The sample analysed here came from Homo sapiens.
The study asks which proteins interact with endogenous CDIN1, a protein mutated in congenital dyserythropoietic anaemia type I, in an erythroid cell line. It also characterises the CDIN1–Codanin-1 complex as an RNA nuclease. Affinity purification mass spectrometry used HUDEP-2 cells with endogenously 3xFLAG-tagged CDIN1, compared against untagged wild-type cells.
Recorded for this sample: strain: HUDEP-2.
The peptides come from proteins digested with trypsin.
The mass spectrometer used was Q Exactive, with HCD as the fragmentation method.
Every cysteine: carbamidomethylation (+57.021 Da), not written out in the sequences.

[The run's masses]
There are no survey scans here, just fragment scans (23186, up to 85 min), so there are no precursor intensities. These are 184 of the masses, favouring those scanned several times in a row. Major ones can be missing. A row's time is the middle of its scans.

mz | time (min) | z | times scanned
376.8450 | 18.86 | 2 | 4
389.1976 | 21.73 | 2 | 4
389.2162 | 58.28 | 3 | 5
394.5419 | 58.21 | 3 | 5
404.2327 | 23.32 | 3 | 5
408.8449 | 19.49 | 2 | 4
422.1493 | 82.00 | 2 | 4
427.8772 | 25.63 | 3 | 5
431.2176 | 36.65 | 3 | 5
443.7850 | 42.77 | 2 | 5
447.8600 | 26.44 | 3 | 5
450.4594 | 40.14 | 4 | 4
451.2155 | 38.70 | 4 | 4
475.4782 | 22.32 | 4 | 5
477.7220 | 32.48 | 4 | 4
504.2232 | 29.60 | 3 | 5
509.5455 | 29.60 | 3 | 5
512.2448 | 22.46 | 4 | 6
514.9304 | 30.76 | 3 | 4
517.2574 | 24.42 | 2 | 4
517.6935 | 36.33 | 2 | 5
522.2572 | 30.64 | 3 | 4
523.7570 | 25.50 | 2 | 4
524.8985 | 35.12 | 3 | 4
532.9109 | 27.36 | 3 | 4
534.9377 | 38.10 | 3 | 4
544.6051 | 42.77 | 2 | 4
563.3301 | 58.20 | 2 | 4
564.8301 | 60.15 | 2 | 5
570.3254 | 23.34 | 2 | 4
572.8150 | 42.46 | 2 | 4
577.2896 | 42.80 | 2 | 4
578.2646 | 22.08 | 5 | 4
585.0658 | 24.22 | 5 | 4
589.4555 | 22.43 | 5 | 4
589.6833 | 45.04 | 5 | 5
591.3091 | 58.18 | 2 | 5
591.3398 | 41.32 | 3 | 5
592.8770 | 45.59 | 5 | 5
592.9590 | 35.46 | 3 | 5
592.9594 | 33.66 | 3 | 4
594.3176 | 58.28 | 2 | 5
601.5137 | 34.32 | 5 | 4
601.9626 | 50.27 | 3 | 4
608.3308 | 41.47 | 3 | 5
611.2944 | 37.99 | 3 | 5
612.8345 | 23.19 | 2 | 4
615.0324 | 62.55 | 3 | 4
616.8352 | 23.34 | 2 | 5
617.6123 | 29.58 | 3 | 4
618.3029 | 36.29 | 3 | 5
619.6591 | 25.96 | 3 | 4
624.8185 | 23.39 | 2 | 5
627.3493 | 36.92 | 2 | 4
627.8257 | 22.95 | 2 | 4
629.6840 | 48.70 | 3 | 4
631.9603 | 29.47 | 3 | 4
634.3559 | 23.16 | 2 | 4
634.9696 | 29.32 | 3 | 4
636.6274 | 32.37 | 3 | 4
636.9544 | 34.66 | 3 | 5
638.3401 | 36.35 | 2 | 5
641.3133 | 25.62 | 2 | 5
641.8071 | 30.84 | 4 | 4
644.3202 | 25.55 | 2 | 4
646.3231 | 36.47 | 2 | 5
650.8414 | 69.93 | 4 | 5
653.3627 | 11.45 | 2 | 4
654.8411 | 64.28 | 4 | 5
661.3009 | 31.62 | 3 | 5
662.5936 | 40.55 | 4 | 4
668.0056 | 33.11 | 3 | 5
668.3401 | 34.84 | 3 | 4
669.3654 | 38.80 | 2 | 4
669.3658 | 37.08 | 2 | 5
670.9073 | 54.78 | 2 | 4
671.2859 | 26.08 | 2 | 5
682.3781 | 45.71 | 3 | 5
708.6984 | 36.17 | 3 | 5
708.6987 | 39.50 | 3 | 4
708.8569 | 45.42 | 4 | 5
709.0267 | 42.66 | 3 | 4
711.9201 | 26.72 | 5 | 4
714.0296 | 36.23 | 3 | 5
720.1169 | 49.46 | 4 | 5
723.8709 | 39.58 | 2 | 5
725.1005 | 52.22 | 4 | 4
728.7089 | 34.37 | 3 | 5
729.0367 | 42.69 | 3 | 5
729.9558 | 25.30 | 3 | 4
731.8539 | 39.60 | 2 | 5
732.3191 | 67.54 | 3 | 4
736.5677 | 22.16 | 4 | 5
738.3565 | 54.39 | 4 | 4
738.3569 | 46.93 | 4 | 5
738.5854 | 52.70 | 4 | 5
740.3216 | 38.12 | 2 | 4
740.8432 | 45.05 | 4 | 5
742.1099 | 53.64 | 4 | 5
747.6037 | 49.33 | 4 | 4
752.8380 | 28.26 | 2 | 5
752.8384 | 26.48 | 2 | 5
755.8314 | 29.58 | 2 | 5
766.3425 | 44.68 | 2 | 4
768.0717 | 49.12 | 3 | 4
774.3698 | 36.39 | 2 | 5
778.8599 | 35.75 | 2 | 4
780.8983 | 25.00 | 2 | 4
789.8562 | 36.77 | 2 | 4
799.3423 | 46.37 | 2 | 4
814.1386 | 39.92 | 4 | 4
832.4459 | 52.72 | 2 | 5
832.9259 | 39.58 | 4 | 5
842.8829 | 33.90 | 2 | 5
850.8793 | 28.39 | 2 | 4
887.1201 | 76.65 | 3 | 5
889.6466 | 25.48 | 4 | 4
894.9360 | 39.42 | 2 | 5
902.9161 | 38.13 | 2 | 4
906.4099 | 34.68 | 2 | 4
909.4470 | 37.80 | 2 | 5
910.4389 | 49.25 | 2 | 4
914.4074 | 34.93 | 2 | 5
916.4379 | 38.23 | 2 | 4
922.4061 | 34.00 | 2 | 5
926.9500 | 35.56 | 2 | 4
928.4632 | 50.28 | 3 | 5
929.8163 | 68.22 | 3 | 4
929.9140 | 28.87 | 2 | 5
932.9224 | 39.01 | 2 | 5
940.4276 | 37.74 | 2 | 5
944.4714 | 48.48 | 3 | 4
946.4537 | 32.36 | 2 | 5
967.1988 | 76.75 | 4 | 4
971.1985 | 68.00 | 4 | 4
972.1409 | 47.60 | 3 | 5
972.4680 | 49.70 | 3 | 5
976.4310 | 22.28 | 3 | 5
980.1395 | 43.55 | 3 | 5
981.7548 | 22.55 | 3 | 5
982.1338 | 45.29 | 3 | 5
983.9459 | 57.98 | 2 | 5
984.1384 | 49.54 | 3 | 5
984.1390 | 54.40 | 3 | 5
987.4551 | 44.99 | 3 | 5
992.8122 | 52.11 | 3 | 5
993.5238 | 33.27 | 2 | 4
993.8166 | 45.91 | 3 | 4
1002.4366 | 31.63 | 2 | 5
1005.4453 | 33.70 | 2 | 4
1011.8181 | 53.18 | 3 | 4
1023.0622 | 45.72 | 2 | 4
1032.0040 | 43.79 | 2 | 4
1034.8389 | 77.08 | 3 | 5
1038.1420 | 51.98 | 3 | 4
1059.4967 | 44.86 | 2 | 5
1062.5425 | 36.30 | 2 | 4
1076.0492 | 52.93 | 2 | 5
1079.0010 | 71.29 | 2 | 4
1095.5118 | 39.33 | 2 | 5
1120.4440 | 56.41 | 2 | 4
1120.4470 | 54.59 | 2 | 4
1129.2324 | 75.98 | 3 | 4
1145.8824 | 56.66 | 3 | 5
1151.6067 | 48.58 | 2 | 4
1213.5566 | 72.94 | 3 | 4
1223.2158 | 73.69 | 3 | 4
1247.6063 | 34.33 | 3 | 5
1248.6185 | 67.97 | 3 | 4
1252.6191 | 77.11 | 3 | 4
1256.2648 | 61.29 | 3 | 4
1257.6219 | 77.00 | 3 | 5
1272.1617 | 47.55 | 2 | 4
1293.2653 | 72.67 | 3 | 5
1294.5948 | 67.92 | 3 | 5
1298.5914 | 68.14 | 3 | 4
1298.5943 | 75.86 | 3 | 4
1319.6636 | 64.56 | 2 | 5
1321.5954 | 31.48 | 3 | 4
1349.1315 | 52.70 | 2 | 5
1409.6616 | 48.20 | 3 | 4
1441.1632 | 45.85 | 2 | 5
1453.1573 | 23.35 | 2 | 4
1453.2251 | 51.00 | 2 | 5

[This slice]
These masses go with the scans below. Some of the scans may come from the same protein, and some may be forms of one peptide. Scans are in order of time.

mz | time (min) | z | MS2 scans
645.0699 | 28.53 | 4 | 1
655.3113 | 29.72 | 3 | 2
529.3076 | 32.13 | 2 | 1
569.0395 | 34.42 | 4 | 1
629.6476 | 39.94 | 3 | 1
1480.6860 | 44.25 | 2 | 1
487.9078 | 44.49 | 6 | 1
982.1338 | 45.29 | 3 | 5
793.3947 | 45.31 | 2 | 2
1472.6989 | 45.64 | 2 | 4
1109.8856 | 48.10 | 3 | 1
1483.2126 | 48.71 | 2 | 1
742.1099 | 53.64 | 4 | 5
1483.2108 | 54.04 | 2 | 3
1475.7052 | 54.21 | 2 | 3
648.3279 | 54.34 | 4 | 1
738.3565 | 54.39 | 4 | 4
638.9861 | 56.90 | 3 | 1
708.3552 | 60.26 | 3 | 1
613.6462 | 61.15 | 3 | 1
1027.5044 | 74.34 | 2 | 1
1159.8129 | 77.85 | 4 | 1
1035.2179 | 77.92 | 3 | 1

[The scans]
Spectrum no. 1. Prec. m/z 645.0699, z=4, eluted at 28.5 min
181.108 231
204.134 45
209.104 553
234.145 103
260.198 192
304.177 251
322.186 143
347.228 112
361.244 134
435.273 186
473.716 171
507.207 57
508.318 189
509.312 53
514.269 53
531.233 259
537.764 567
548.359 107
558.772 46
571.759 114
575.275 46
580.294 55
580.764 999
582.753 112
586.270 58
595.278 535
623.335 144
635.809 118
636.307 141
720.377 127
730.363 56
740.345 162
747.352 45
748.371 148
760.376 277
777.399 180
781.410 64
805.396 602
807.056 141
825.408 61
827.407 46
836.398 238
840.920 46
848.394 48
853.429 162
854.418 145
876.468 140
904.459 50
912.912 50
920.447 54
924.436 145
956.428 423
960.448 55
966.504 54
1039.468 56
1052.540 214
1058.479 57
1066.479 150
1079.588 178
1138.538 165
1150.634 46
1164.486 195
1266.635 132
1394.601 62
Peaks accounted for: none made
Peptide: no reliable match

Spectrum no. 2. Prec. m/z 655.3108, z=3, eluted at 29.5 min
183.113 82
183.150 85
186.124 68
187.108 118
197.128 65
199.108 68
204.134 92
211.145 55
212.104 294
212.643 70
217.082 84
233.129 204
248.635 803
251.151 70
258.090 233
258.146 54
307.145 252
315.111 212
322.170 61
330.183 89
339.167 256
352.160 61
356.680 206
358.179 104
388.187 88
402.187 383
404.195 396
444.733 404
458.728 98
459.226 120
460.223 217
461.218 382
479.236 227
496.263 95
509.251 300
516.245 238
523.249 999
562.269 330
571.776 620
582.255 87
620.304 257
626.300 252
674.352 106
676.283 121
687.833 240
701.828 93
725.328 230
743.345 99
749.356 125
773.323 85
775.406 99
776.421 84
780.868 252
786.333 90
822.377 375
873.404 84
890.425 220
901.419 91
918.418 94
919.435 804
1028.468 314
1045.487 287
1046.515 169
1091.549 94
Peaks accounted for: none made
Peptide: no peptide assigned

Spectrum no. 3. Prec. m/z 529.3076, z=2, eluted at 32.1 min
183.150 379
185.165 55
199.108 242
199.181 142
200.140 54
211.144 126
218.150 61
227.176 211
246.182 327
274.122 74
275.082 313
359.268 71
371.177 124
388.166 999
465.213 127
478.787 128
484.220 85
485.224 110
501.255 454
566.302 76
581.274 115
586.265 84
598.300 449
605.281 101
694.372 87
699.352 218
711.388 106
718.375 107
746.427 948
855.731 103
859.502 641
Peaks accounted for: 246.18 y2 +VK, 359.27 y3 +L, 746.43 y6 +CNL, 859.50 y7 +L, 478.79 y8^2 +P, 199.11 b2 +TP, 586.27 b5 +LCN, 699.35 b6 +L, 371.18 internal PLC, 388.17 internal LCN, 598.30 internal PLCNL, 711.39 internal PLCNLL
Peptide: TPLCNLLVK, 99%
Source protein: Protein C-mannosyl-transferase DPY19L1 (DPY19L1, Q2PZI1)

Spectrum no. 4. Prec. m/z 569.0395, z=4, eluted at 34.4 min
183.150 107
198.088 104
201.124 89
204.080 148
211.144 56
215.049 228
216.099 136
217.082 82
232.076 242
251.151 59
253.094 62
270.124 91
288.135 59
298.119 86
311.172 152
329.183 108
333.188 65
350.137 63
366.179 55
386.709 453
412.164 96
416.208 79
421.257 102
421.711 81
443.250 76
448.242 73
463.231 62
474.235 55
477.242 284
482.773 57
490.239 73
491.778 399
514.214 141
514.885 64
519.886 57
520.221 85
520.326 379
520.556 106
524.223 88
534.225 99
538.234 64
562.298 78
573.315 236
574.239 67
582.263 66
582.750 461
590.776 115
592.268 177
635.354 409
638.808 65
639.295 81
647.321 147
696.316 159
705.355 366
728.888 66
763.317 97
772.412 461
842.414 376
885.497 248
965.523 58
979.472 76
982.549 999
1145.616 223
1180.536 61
Peaks accounted for: 477.24 y4, 592.27 y5 +D, 705.36 y6 +L, 842.41 y7 +H, 421.71 y7^2, 979.47 y8 +H, 490.24 y8^2, 1180.54 y10 +SN, 590.78 y10^2, 647.32 y11^2 +L, 582.26 y10-NH3^2, 638.81 y11-NH3^2, 350.14 internal SDF, 366.18 internal HLD, 443.25 internal ELLS
Peptide: IKSDFFELLSNHHLDSQSR, 90%
Source protein: Transcription elongation regulator 1 (TCERG1, O14776)

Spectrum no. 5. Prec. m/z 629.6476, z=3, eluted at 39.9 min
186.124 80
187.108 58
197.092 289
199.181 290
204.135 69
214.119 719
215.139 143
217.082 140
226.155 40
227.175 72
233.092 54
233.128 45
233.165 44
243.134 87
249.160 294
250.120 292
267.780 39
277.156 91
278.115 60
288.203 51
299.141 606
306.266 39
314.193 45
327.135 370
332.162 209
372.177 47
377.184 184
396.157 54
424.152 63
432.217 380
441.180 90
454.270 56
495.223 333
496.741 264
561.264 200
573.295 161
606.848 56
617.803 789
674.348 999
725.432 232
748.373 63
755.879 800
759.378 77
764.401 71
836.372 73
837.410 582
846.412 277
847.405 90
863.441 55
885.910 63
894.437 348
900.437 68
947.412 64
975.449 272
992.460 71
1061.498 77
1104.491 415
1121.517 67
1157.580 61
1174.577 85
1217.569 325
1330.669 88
Peaks accounted for: 863.44 y6, 432.22 y6^2, 496.74 y7^2 +E, 1121.52 y8 +E, 561.26 y8^2, 617.80 y9^2 +L, 674.35 y10^2 +I, 755.88 y11^2 +Y, 837.41 y12^2 +Y, 894.44 y13^2 +N, 214.12 b2 +VN, 377.18 b3 +Y, 314.19 y2-NH3, 573.30 y4-NH3, 759.38 y5-NH3, 846.41 y6-NH3, 975.45 y7-NH3, 1104.49 y8-NH3, 1217.57 y9-NH3, 1330.67 y10-NH3, 885.91 y13-NH3^2, 197.09 b2-NH3, 186.12 a2, 199.18 internal IL-CO, 215.14 internal LE-CO, 217.08 internal ES, 227.18 internal IL, 243.13 internal LE, 249.16 internal YI-CO, 250.12 internal NY-CO, 277.16 internal YI, 278.12 internal NY, 299.14 internal YY-CO, 327.14 internal YY, 372.18 internal LEE, 441.18 internal NYY
Peptide: VNYYILEESWCVRR, 99%
Source protein: Protein C-mannosyl-transferase DPY19L1 (DPY19L1, Q2PZI1)

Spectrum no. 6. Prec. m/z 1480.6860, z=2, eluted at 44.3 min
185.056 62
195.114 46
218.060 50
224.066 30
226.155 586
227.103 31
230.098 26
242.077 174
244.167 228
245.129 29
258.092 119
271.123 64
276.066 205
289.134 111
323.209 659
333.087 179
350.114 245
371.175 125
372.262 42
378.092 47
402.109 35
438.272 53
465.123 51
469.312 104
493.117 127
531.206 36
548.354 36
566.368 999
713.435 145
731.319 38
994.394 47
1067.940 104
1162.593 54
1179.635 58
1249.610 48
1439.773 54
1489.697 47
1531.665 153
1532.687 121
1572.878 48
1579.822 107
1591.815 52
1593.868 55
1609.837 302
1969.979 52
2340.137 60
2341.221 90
Peaks accounted for: 244.17 y2 +PK, 372.26 y3 +K, 469.31 y4 +P, 566.37 y5 +P, 713.44 y6 +F, 1609.84 y14, 1969.98 y17 +CTV, 2340.14 y20 +PCI, 276.07 b2 +DC, 333.09 b3 +G, 493.12 b4 +C, 994.39 b17^2, 1067.94 b18^2 +F, 226.16 y2-H2O, 1591.82 y14-H2O, 465.12 a4, 195.11 internal PP, 218.06 internal CG, 230.10 internal PC-CO, 245.13 internal FP, 258.09 internal PC, 289.13 internal CK, 323.21 internal PPK, 371.18 internal PCI, 378.09 internal CGC, 531.21 internal PCIC, 731.32 internal PCICTV
Peptide: DCGCKPCICTVPEVSSVFIFPPKPK + a potassium ion in place of a proton (+37.956 Da) (site open), 90%

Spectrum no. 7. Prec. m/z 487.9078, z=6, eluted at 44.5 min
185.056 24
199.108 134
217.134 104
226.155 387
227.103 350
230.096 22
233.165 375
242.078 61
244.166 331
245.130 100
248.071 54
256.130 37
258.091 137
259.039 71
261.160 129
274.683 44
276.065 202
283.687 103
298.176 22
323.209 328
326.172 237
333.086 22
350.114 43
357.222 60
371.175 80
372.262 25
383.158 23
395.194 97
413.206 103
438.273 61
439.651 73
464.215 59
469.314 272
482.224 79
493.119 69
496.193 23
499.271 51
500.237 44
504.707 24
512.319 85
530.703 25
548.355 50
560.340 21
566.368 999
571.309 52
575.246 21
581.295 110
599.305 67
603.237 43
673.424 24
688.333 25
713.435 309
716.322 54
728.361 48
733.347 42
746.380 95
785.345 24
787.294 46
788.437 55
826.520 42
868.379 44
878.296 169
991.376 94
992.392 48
Relative to scan 6, the neutral mass is about 37.95 Da lighter. Shared peaks include that scan's b2, b3, b4, y2, y3, y4, y5 and y6.
Peaks accounted for: 244.17 y2 +PK, 372.26 y3 +K, 469.31 y4 +P, 566.37 y5 +P, 283.69 y5^2, 713.44 y6 +F, 357.22 y6^2, 826.52 y7 +I, 276.07 b2 +DC, 333.09 b3 +G, 493.12 b4 +C, 878.30 b7 +KPC, 439.65 b7^2, 991.38 b8 +I, 496.19 b8^2, 226.16 y2-H2O, 248.07 a2, 199.11 internal PE-CO, 217.13 internal FP-CO, 227.10 internal PE, 230.10 internal PC-CO, 233.17 internal FI-CO, 245.13 internal FP, 258.09 internal PC, 261.16 internal FI, 298.18 internal TVP, 323.21 internal PPK, 326.17 internal VPE, 371.18 internal PCI, 413.21 internal PEVS, 499.27 internal KPCI, 500.24 internal PEVSS, 599.31 internal PEVSSV
Peptide: DCGCKPCICTVPEVSSVFIFPPKPK, 90%

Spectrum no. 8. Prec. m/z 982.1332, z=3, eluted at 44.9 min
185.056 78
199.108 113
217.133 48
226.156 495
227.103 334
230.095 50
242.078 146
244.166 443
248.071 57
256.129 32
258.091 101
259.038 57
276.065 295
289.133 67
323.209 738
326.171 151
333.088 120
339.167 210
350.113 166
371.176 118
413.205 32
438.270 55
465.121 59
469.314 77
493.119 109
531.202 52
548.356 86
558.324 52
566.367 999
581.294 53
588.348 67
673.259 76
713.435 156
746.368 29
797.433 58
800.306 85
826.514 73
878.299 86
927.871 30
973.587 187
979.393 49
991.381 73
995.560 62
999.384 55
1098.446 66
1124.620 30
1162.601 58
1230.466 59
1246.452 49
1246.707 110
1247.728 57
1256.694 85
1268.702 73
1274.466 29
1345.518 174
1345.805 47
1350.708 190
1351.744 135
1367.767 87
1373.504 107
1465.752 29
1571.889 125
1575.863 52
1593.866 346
Relative to scan 7, the neutral mass is about 21.97 Da heavier. Recurring here: scan 7's b4, b7, b8, y2, y4, y5, y6 and y7.
Peaks accounted for: 244.17 y2 +PK, 469.31 y4 +PK, 566.37 y5 +P, 713.44 y6 +F, 826.51 y7 +I, 973.59 y8 +F, 1593.87 y14, 797.43 y14^2, 1162.60 y20^2, 276.07 b2 +DC, 333.09 b3 +G, 493.12 b4 +C, 878.30 b7 +KPC, 991.38 b8 +I, 800.31 b13^2, 226.16 y2-H2O, 1575.86 y14-H2O, 927.87 b16-H2O^2, 248.07 a2, 465.12 a4, 230.10 internal PC-CO, 258.09 internal PC, 289.13 internal CK, 323.21 internal PPK, 371.18 internal PCI, 531.20 internal PCIC
Peptide: DCGCKPCICTVPEVSSVFIFPPKPK, carrying a sodium ion in place of a proton (+21.982 Da) at an undetermined site, 90%

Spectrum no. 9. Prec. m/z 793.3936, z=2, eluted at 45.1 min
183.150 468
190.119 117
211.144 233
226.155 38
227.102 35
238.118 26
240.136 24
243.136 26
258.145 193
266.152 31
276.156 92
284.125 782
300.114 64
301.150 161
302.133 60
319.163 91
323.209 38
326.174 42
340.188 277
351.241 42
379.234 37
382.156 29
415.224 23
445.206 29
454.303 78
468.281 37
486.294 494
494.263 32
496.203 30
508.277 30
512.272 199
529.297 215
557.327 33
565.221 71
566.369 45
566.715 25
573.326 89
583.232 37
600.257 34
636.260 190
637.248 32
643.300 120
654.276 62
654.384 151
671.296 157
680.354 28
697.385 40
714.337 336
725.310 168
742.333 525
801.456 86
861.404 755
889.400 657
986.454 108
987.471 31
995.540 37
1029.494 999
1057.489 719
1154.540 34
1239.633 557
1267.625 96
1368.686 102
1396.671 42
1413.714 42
Peaks accounted for: 529.30 y5, 986.45 b11, 1057.49 b12 +A, 1154.54 b13 +P, 512.27 y5-NH3, 1029.49 a12, 284.13 internal DAP, 301.15 internal GAAT
Peptide: GGAATKAGQEDAPPSTK, 90%
Source protein: Testis-specific Y-encoded-like protein 4 (TSPYL4, Q9UJ04)

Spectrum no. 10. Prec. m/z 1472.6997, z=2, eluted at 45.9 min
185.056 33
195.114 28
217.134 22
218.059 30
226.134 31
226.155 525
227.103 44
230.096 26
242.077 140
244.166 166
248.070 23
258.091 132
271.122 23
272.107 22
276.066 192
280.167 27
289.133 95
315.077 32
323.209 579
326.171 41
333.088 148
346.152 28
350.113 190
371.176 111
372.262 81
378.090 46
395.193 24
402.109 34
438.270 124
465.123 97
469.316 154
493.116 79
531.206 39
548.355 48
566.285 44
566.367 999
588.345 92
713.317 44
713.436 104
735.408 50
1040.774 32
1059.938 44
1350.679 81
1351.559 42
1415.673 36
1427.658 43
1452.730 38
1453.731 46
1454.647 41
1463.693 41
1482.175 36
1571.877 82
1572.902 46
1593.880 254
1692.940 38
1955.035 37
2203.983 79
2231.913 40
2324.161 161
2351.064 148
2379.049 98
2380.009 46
Same neutral mass as scan 8, in a different charge state. The peaks in common include scan 8's b2, b3, b4, y2, y4, y5, y6 and y14.
Peaks accounted for: 244.17 y2 +PK, 372.26 y3 +K, 469.32 y4 +P, 566.37 y5 +P, 713.44 y6 +F, 1593.88 y14, 1692.94 y15 +V, 2324.16 y20, 276.07 b2 +DC, 333.09 b3 +G, 493.12 b4 +C, 1059.94 b18^2, 2379.05 b20 +IF, 226.16 y2-H2O, 315.08 b3-H2O, 248.07 a2, 465.12 a4, 1463.69 precursor-H2O^2, 195.11 internal PP, 218.06 internal CG, 230.10 internal PC-CO, 258.09 internal PC, 289.13 internal CK, 323.21 internal PPK, 371.18 internal PCI, 378.09 internal CGC, 531.21 internal PCIC
Peptide: DCGCKPCICTVPEVSSVFIFPPKPK with a sodium ion in place of a proton (+21.982 Da) (unlocalised), 90%

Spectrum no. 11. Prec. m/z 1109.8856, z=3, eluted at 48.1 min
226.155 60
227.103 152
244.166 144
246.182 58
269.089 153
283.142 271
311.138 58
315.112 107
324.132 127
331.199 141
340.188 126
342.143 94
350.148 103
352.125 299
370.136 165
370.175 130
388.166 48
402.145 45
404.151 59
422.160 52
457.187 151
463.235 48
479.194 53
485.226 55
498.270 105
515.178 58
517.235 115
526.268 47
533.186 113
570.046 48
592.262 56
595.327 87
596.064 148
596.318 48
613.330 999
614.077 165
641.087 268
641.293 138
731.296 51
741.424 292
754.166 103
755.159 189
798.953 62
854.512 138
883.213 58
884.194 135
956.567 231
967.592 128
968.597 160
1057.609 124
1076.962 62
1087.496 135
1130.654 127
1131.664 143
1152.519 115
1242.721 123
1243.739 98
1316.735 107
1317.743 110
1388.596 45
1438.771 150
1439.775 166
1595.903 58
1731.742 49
Peaks accounted for: 246.18 y2 +VK, 956.57 y8, 1057.61 y9 +T, 1242.72 y11 +GK, 1595.90 y15, 1087.50 b10, 1388.60 b12 +WD, 1731.74 b15 +VED, 731.30 b7-NH3, 479.19 b9-NH3^2
Peptide: SKPGCSMPEIWDVEDPANAGKTPLCNLLVK selected as M+1, 60% or something else, 40%
Source protein: Protein C-mannosyl-transferase DPY19L1 (DPY19L1, Q2PZI1), if the peptide is right

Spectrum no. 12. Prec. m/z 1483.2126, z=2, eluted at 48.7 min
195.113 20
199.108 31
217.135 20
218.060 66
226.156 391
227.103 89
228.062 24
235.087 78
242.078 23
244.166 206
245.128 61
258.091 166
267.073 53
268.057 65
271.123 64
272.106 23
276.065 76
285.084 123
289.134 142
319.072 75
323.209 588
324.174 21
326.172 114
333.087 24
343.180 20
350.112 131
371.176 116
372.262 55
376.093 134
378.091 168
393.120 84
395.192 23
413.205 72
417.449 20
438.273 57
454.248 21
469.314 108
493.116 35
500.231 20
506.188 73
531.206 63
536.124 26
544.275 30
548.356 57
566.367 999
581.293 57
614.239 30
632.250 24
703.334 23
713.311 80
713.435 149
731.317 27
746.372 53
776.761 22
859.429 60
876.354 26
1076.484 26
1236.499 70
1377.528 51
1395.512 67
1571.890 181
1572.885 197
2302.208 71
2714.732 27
Peaks accounted for: 244.17 y2 +PK, 372.26 y3 +K, 469.31 y4 +P, 566.37 y5 +P, 713.44 y6 +F, 1571.89 y14, 2302.21 y20, 319.07 b2 +(+43.01)-DC, 376.09 b3 +G, 536.12 b4 +C, 226.16 y2-H2O, 323.21 internal PPK, 326.17 internal VPE, 371.18 internal PCI, 378.09 internal CGC, 413.21 internal PEVS, 506.19 internal CGCK, 531.21 internal PCIC, 1572.89 y14 13C
Peptide: (+43.01)-DCGCKPCICTVPEVSSVFIFPPKPK, 30% or something else, 70%

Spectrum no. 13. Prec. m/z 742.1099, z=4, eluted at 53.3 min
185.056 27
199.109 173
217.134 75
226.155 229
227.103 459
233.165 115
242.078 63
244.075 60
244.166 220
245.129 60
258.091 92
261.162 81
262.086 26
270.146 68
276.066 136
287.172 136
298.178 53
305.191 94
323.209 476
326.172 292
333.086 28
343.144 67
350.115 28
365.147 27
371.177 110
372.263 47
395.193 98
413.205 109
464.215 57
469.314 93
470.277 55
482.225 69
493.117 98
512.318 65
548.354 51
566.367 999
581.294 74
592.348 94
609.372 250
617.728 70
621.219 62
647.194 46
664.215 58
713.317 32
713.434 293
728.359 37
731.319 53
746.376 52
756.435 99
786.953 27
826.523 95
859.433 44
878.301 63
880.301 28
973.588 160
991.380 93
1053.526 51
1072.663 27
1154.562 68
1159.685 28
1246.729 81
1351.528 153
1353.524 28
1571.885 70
Peaks accounted for: none made
Peptide: no peptide assigned

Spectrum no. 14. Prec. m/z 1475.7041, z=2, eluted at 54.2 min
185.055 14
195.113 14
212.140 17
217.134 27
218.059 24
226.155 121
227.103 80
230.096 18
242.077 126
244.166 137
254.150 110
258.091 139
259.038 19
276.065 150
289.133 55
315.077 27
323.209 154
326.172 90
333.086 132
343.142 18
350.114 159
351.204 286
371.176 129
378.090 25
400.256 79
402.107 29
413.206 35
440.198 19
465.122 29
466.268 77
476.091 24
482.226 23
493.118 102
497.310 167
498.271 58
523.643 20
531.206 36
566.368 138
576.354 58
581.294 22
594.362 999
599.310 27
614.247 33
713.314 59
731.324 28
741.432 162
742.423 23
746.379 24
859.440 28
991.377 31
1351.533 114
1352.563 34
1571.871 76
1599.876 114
Peaks accounted for: 244.17 y2 +PK, 400.26 y3 +K(+27.99), 497.31 y4 +P, 594.36 y5 +P, 741.43 y6 +F, 1599.88 y14, 276.07 b2 +DC, 333.09 b3 +G, 493.12 b4 +C, 991.38 b8, 1351.53 b11 +CTV, 226.16 y2-H2O, 315.08 b3-H2O, 465.12 a4, 195.11 internal PP, 218.06 internal CG, 227.10 internal PE, 230.10 internal PC-CO, 254.15 internal PK(+27.99), 258.09 internal PC, 289.13 internal CK, 326.17 internal VPE, 351.20 internal PPK(+27.99), 371.18 internal PCI, 378.09 internal CGC, 413.21 internal PEVS, 498.27 internal FPPK(+27.99), 531.21 internal PCIC, 731.32 internal PCICTV
Peptide: DCGCKPCICTVPEVSSVFIFPPK(+27.99)PK, 30% or DCGCKPCICTVPEVSSVFIFPPKPK(+27.99), 10% or something else, 60%
Positional isomers that this scan does not fully resolve.

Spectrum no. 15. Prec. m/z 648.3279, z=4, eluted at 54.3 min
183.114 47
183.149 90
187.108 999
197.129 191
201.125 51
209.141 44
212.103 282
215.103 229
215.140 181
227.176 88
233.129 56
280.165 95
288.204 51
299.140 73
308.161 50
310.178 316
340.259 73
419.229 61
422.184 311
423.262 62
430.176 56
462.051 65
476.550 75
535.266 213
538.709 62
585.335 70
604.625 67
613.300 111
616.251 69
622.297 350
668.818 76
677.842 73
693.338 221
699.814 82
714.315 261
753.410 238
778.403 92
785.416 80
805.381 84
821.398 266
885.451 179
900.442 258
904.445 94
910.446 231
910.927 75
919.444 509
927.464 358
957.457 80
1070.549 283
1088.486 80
Peaks accounted for: 422.18 y3 +SCR, 535.27 y4 +I, 622.30 y5 +S, 693.34 y6 +A, 821.40 y7 +Q, 215.10 b2 +DV, 187.11 a2
Peptide: DVVM(+15.99)TQTPLSLPVSLGDQASISCR, 90%

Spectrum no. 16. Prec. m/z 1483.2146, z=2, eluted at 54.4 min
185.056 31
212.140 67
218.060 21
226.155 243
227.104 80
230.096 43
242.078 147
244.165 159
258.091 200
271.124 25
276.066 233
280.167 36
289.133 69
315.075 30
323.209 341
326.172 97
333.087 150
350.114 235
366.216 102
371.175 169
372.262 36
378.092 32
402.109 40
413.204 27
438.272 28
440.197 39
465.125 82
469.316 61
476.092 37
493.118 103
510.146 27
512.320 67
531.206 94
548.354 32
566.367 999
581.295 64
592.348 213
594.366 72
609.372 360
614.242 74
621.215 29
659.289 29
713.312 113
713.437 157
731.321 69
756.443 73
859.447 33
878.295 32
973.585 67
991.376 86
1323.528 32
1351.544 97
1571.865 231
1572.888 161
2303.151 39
Peaks accounted for: none made
Peptide: unidentified

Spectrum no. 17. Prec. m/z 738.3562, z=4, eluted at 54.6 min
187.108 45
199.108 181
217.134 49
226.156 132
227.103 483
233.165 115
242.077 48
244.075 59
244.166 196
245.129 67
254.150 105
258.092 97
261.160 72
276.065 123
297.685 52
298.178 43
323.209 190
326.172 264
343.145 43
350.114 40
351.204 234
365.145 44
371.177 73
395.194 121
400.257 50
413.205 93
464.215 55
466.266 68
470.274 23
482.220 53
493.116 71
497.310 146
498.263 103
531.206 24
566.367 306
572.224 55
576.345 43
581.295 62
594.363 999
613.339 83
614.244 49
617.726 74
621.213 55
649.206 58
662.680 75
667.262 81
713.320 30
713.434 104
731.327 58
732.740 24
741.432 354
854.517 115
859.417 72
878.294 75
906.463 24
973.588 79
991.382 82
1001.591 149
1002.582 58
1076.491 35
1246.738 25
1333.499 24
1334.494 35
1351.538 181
Against scan 7, this peptide measures about 27.99 Da heavier. Recurring here: scan 7's b2, b4, b7, b8 and y2. Moved by the same mass, divided by the ion's charge: scan 7's y3 to 400.26, y4 to 497.31, y5 to 594.36, y5^2 to 297.69, y6 to 741.43.
Peaks accounted for: 244.17 y2 +PK, 400.26 y3 +K(+27.99), 497.31 y4 +P, 594.36 y5 +P, 297.69 y5^2, 741.43 y6 +F, 854.52 y7 +I, 1001.59 y8 +F, 276.07 b2 +DC, 493.12 b4 +GC, 621.21 b5 +K, 878.29 b7 +PC, 991.38 b8 +I, 1351.54 b11 +CTV, 226.16 y2-H2O, 617.73 b10-H2O^2, 1334.49 b11-NH3, 667.26 b11-H2O^2, 187.11 internal VS, 199.11 internal PE-CO, 217.13 internal FP-CO, 227.10 internal PE, 233.17 internal FI-CO, 245.13 internal FP, 254.15 internal PK(+27.99), 258.09 internal PC, 261.16 internal FI, 298.18 internal TVP, 326.17 internal VPE, 351.20 internal PPK(+27.99), 371.18 internal PCI, 413.21 internal PEVS, 531.21 internal PCIC, 731.33 internal PCICTV
Peptide: DCGCKPCICTVPEVSSVFIFPPK(+27.99)PK, 90%

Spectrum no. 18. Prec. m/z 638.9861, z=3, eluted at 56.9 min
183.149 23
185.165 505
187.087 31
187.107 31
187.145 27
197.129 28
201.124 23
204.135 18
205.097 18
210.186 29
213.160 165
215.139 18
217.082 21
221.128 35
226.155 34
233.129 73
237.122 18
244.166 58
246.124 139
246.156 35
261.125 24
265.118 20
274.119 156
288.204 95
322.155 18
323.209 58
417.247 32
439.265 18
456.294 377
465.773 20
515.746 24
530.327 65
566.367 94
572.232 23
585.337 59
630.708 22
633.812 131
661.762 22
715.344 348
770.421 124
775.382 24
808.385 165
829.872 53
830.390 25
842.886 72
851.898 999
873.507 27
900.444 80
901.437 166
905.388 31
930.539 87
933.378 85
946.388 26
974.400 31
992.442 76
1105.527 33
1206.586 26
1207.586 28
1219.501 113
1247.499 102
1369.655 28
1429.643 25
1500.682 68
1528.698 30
Peaks accounted for: 246.16 y2 +AR, 456.29 y4 +PI, 585.34 y5 +E, 770.42 y7 +GQ, 633.81 y11^2, 715.34 y12^2 +Y, 808.39 y13^2 +W, 851.90 y14^2 +S, 901.44 y15^2 +V, 213.16 b2 +LV, 439.27 y4-NH3, 842.89 y14-H2O^2, 185.17 a2, 187.11 internal VS, 187.15 internal TL-CO, 197.13 internal TL-H2O, 215.14 internal TL, 237.12 internal YT-CO, 246.12 internal SW-CO, 265.12 internal YT, 274.12 internal SW
Peptide: LVSWYTLMEGQEPIAR with a sodium ion in place of a proton (+21.982 Da) (unlocalised), 90%
Source protein: Ubiquitin carboxyl-terminal hydrolase 15 (USP15, Q9Y4E8)

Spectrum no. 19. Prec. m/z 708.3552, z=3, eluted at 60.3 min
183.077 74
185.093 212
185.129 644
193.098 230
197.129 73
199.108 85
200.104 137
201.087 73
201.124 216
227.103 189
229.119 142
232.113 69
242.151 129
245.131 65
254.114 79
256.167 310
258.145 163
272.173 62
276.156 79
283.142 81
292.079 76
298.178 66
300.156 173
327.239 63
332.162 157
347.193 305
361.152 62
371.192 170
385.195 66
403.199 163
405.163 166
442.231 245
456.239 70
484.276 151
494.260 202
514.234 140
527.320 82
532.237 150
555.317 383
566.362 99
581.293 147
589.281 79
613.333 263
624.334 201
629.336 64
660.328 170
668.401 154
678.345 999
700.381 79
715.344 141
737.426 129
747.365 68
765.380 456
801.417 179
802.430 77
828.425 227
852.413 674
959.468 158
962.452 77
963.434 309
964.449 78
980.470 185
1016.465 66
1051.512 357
Peaks accounted for: 276.16 y2 +EK, 347.19 y3 +A, 494.26 y4 +F, 581.29 y5 +S, 678.35 y6 +P, 765.38 y7 +S, 852.41 y8 +S, 980.47 y9 +Q, 1051.51 y10 +A, 185.13 b2 +IA, 256.17 b3 +A, 484.28 b5 +VE, 555.32 b6 +A, 668.40 b7 +L, 828.43 b8 +C, 959.47 b9 +M, 258.15 y2-H2O, 660.33 y6-H2O, 747.37 y7-H2O, 962.45 y9-H2O, 963.43 y9-NH3, 527.32 a6, 183.08 internal EA-H2O, 185.09 internal SP, 200.10 internal AQ, 201.09 internal EA, 201.12 internal VE-CO, 229.12 internal VE, 242.15 internal AAV, 245.13 internal ML, 292.08 internal CM, 300.16 internal AVE, 332.16 internal PSF, 371.19 internal AAVE, 403.20 internal PSFA, 405.16 internal LCM, 532.24 internal PSFAE
Peptide: IAAVEALCMLAQSSPSFAEK, 99%
Source protein: Integrator complex subunit 4 (INTS4, Q96HW7)

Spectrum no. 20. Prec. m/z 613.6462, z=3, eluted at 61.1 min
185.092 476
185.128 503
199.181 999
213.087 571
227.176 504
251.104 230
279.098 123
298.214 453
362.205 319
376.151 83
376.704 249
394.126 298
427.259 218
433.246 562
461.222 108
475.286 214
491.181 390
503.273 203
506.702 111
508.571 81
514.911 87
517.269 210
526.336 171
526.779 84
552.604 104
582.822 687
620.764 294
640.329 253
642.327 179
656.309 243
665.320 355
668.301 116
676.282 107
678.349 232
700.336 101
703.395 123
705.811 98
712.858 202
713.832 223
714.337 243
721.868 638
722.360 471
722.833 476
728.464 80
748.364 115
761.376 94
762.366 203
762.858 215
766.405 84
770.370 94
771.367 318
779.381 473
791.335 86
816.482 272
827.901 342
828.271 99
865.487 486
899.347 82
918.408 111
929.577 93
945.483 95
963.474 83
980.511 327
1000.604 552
Peaks accounted for: none made
Peptide: no peptide assigned

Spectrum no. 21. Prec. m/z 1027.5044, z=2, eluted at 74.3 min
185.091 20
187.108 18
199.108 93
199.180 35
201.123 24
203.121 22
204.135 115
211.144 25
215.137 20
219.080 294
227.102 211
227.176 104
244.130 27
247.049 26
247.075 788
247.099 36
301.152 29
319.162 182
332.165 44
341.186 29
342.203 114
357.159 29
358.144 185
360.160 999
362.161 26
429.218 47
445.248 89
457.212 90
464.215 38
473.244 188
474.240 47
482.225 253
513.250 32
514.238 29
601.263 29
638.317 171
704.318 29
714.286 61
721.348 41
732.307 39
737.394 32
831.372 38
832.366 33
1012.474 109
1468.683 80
Peaks accounted for: 204.14 y2 +GK, 319.16 y3 +N(+0.98), 482.23 y4 +Y, 638.32 y6 +GV, 1012.47 y10, 1468.68 y14, 247.08 b2 +DM, 360.16 b3 +I, 473.24 b4 +I, 187.11 y2-NH3, 301.15 y3-H2O, 464.22 y4-H2O, 219.08 a2, 332.17 a3, 445.25 a4, 199.11 internal PE-CO, 199.18 internal II-CO, 211.14 internal LP, 227.10 internal PE, 227.18 internal II, 244.13 internal VGS, 358.14 internal PEM, 457.21 internal PEMV, 514.24 internal PEMVG, 601.26 internal PEMVGS
Peptide: DMIILPEMVGSMVGVYN(+0.98)GK, 95%
Source protein: Small ribosomal subunit protein uS19 (RPS15, P62841)

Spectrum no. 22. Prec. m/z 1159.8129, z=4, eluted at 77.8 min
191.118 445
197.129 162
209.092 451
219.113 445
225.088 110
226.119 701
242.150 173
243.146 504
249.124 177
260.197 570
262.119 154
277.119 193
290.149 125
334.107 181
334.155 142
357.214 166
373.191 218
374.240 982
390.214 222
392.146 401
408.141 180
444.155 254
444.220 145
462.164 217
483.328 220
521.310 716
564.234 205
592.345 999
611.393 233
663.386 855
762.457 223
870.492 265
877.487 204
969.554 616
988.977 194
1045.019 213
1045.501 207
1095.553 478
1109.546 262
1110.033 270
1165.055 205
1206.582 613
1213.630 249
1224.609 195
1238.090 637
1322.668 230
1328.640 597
Peaks accounted for: 260.20 y2 +KI, 374.24 y3 +N, 521.31 y4 +F, 592.35 y5 +A, 663.39 y6 +A, 762.46 y7 +V, 877.49 y8 +D, 1095.55 y10 +SM, 1322.67 y12 +VQ, 483.33 b4, 611.39 b5 +Q, 870.49 b7 +CV, 969.55 b8 +V, 1213.63 b10 +ED, 1328.64 b11 +D, 1045.02 b18^2, 1109.55 b19^2 +E, 1238.09 b21^2 +EQ, 357.21 y3-NH3, 1206.58 y11-NH3, 1165.06 b20-H2O^2, 191.12 internal AF-CO, 219.11 internal AF, 242.15 internal LQ, 243.15 internal NK, 249.12 internal FE-CO, 262.12 internal FN, 277.12 internal FE, 290.15 internal AAF, 334.11 internal SMD, 390.21 internal FNK, 392.15 internal FED, 408.14 internal EDY, 462.16 internal QSMD
Peptide: KLQIQCVVEDDKVGTDM(+15.99)LEEQITAFEDYVQSMDVAAFNKI, 90%
Source protein: Elongation factor 1-beta (EEF1B2, P24534)

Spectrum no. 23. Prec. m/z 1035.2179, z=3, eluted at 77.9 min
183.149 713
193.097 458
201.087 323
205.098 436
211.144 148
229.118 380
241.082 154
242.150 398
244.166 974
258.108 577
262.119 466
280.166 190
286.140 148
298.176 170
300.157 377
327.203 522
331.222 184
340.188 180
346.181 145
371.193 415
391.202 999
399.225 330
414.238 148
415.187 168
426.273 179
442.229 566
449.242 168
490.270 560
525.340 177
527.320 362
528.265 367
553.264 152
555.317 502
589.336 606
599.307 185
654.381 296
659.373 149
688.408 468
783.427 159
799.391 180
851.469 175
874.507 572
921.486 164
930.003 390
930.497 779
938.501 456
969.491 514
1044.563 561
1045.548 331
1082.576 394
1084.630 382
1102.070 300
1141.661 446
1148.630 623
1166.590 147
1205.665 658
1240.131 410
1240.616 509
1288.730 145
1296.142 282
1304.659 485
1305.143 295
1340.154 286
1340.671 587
Peaks accounted for: 244.17 y2 +PK, 391.20 y3 +M(+15.99), 490.27 y4 +V, 589.34 y5 +V, 688.41 y6 +V, 851.47 y7 +Y, 938.50 y8 +S, 1148.63 y10 +PI, 1205.67 y11 +G, 399.23 b4, 555.32 b6 +GV, 654.38 b7 +V, 783.43 b8 +E, 969.49 b10 +AD, 1082.58 b11 +L, 327.20 y3-CH4SO, 426.27 y4-CH4SO, 525.34 y5-CH4SO, 874.51 y8-CH4SO, 921.49 y8-NH3, 1141.66 y11-CH4SO, 1288.73 y12-CH4SO, 527.32 a6, 280.17 internal PIS-H2O, 286.14 internal IDG, 298.18 internal PIS, 300.16 internal VEA, 346.18 internal VVM(+15.99), 371.19 internal LQE, 442.23 internal EALQ, 449.24 internal SYVV, 659.37 internal PISYVV
Peptide: GLIDGVVEADLVEALQEFGPISYVVVM(+15.99)PK, 99%
Source protein: Heterogeneous nuclear ribonucleoprotein L (HNRNPL, P14866)

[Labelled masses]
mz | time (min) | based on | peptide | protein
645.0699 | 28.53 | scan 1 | unassigned | -
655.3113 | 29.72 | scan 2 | unassigned | -
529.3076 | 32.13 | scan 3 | TPLCNLLVK | DPY19L1
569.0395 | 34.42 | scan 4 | IKSDFFELLSNHHLDSQSR | TCERG1
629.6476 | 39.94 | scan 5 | VNYYILEESWCVRR | DPY19L1
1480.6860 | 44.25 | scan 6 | DCGCKPCICTVPEVSSVFIFPPKPK and a potassium ion in place of a proton (+37.956 Da), position not fixed by the fragments | -
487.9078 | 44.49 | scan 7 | DCGCKPCICTVPEVSSVFIFPPKPK | -
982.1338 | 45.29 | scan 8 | DCGCKPCICTVPEVSSVFIFPPKPK with a sodium ion in place of a proton (+21.982 Da) (unlocalised) | -
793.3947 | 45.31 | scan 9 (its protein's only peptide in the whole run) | GGAATKAGQEDAPPSTK | TSPYL4 (rests on one peptide)
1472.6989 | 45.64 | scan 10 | DCGCKPCICTVPEVSSVFIFPPKPK + a sodium ion in place of a proton (+21.982 Da) (site open) | -
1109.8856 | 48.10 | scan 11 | SKPGCSMPEIWDVEDPANAGKTPLCNLLVK selected as M+1 (uncertain) | DPY19L1, if the peptide is right
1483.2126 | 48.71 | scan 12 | (+43.01)-DCGCKPCICTVPEVSSVFIFPPKPK (only a guess) | -
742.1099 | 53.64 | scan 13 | unassigned | -
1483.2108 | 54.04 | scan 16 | unassigned | -
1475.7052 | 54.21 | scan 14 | DCGCKPCICTVPEVSSVFIFPPK(+27.99)PK (only a guess) | -
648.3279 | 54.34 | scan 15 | DVVM(+15.99)TQTPLSLPVSLGDQASISCR | -
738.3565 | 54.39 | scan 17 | DCGCKPCICTVPEVSSVFIFPPK(+27.99)PK | -
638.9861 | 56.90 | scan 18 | LVSWYTLMEGQEPIAR with a sodium ion in place of a proton (+21.982 Da); the site is not settled | USP15
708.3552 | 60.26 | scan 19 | IAAVEALCMLAQSSPSFAEK | INTS4
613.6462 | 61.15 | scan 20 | unassigned | -
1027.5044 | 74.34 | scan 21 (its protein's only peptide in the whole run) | DMIILPEMVGSMVGVYN(+0.98)GK | RPS15 (rests on one peptide)
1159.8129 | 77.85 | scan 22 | KLQIQCVVEDDKVGTDM(+15.99)LEEQITAFEDYVQSMDVAAFNKI | EEF1B2
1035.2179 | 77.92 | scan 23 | GLIDGVVEADLVEALQEFGPISYVVVM(+15.99)PK | HNRNPL

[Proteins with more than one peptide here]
- Scans 3 and 5: 2 peptides of Protein C-mannosyl-transferase DPY19L1 (DPY19L1, Q2PZI1). These scans cover residues 609-622 and 644-652 of its 675 residues. Scan 11 may belong here too.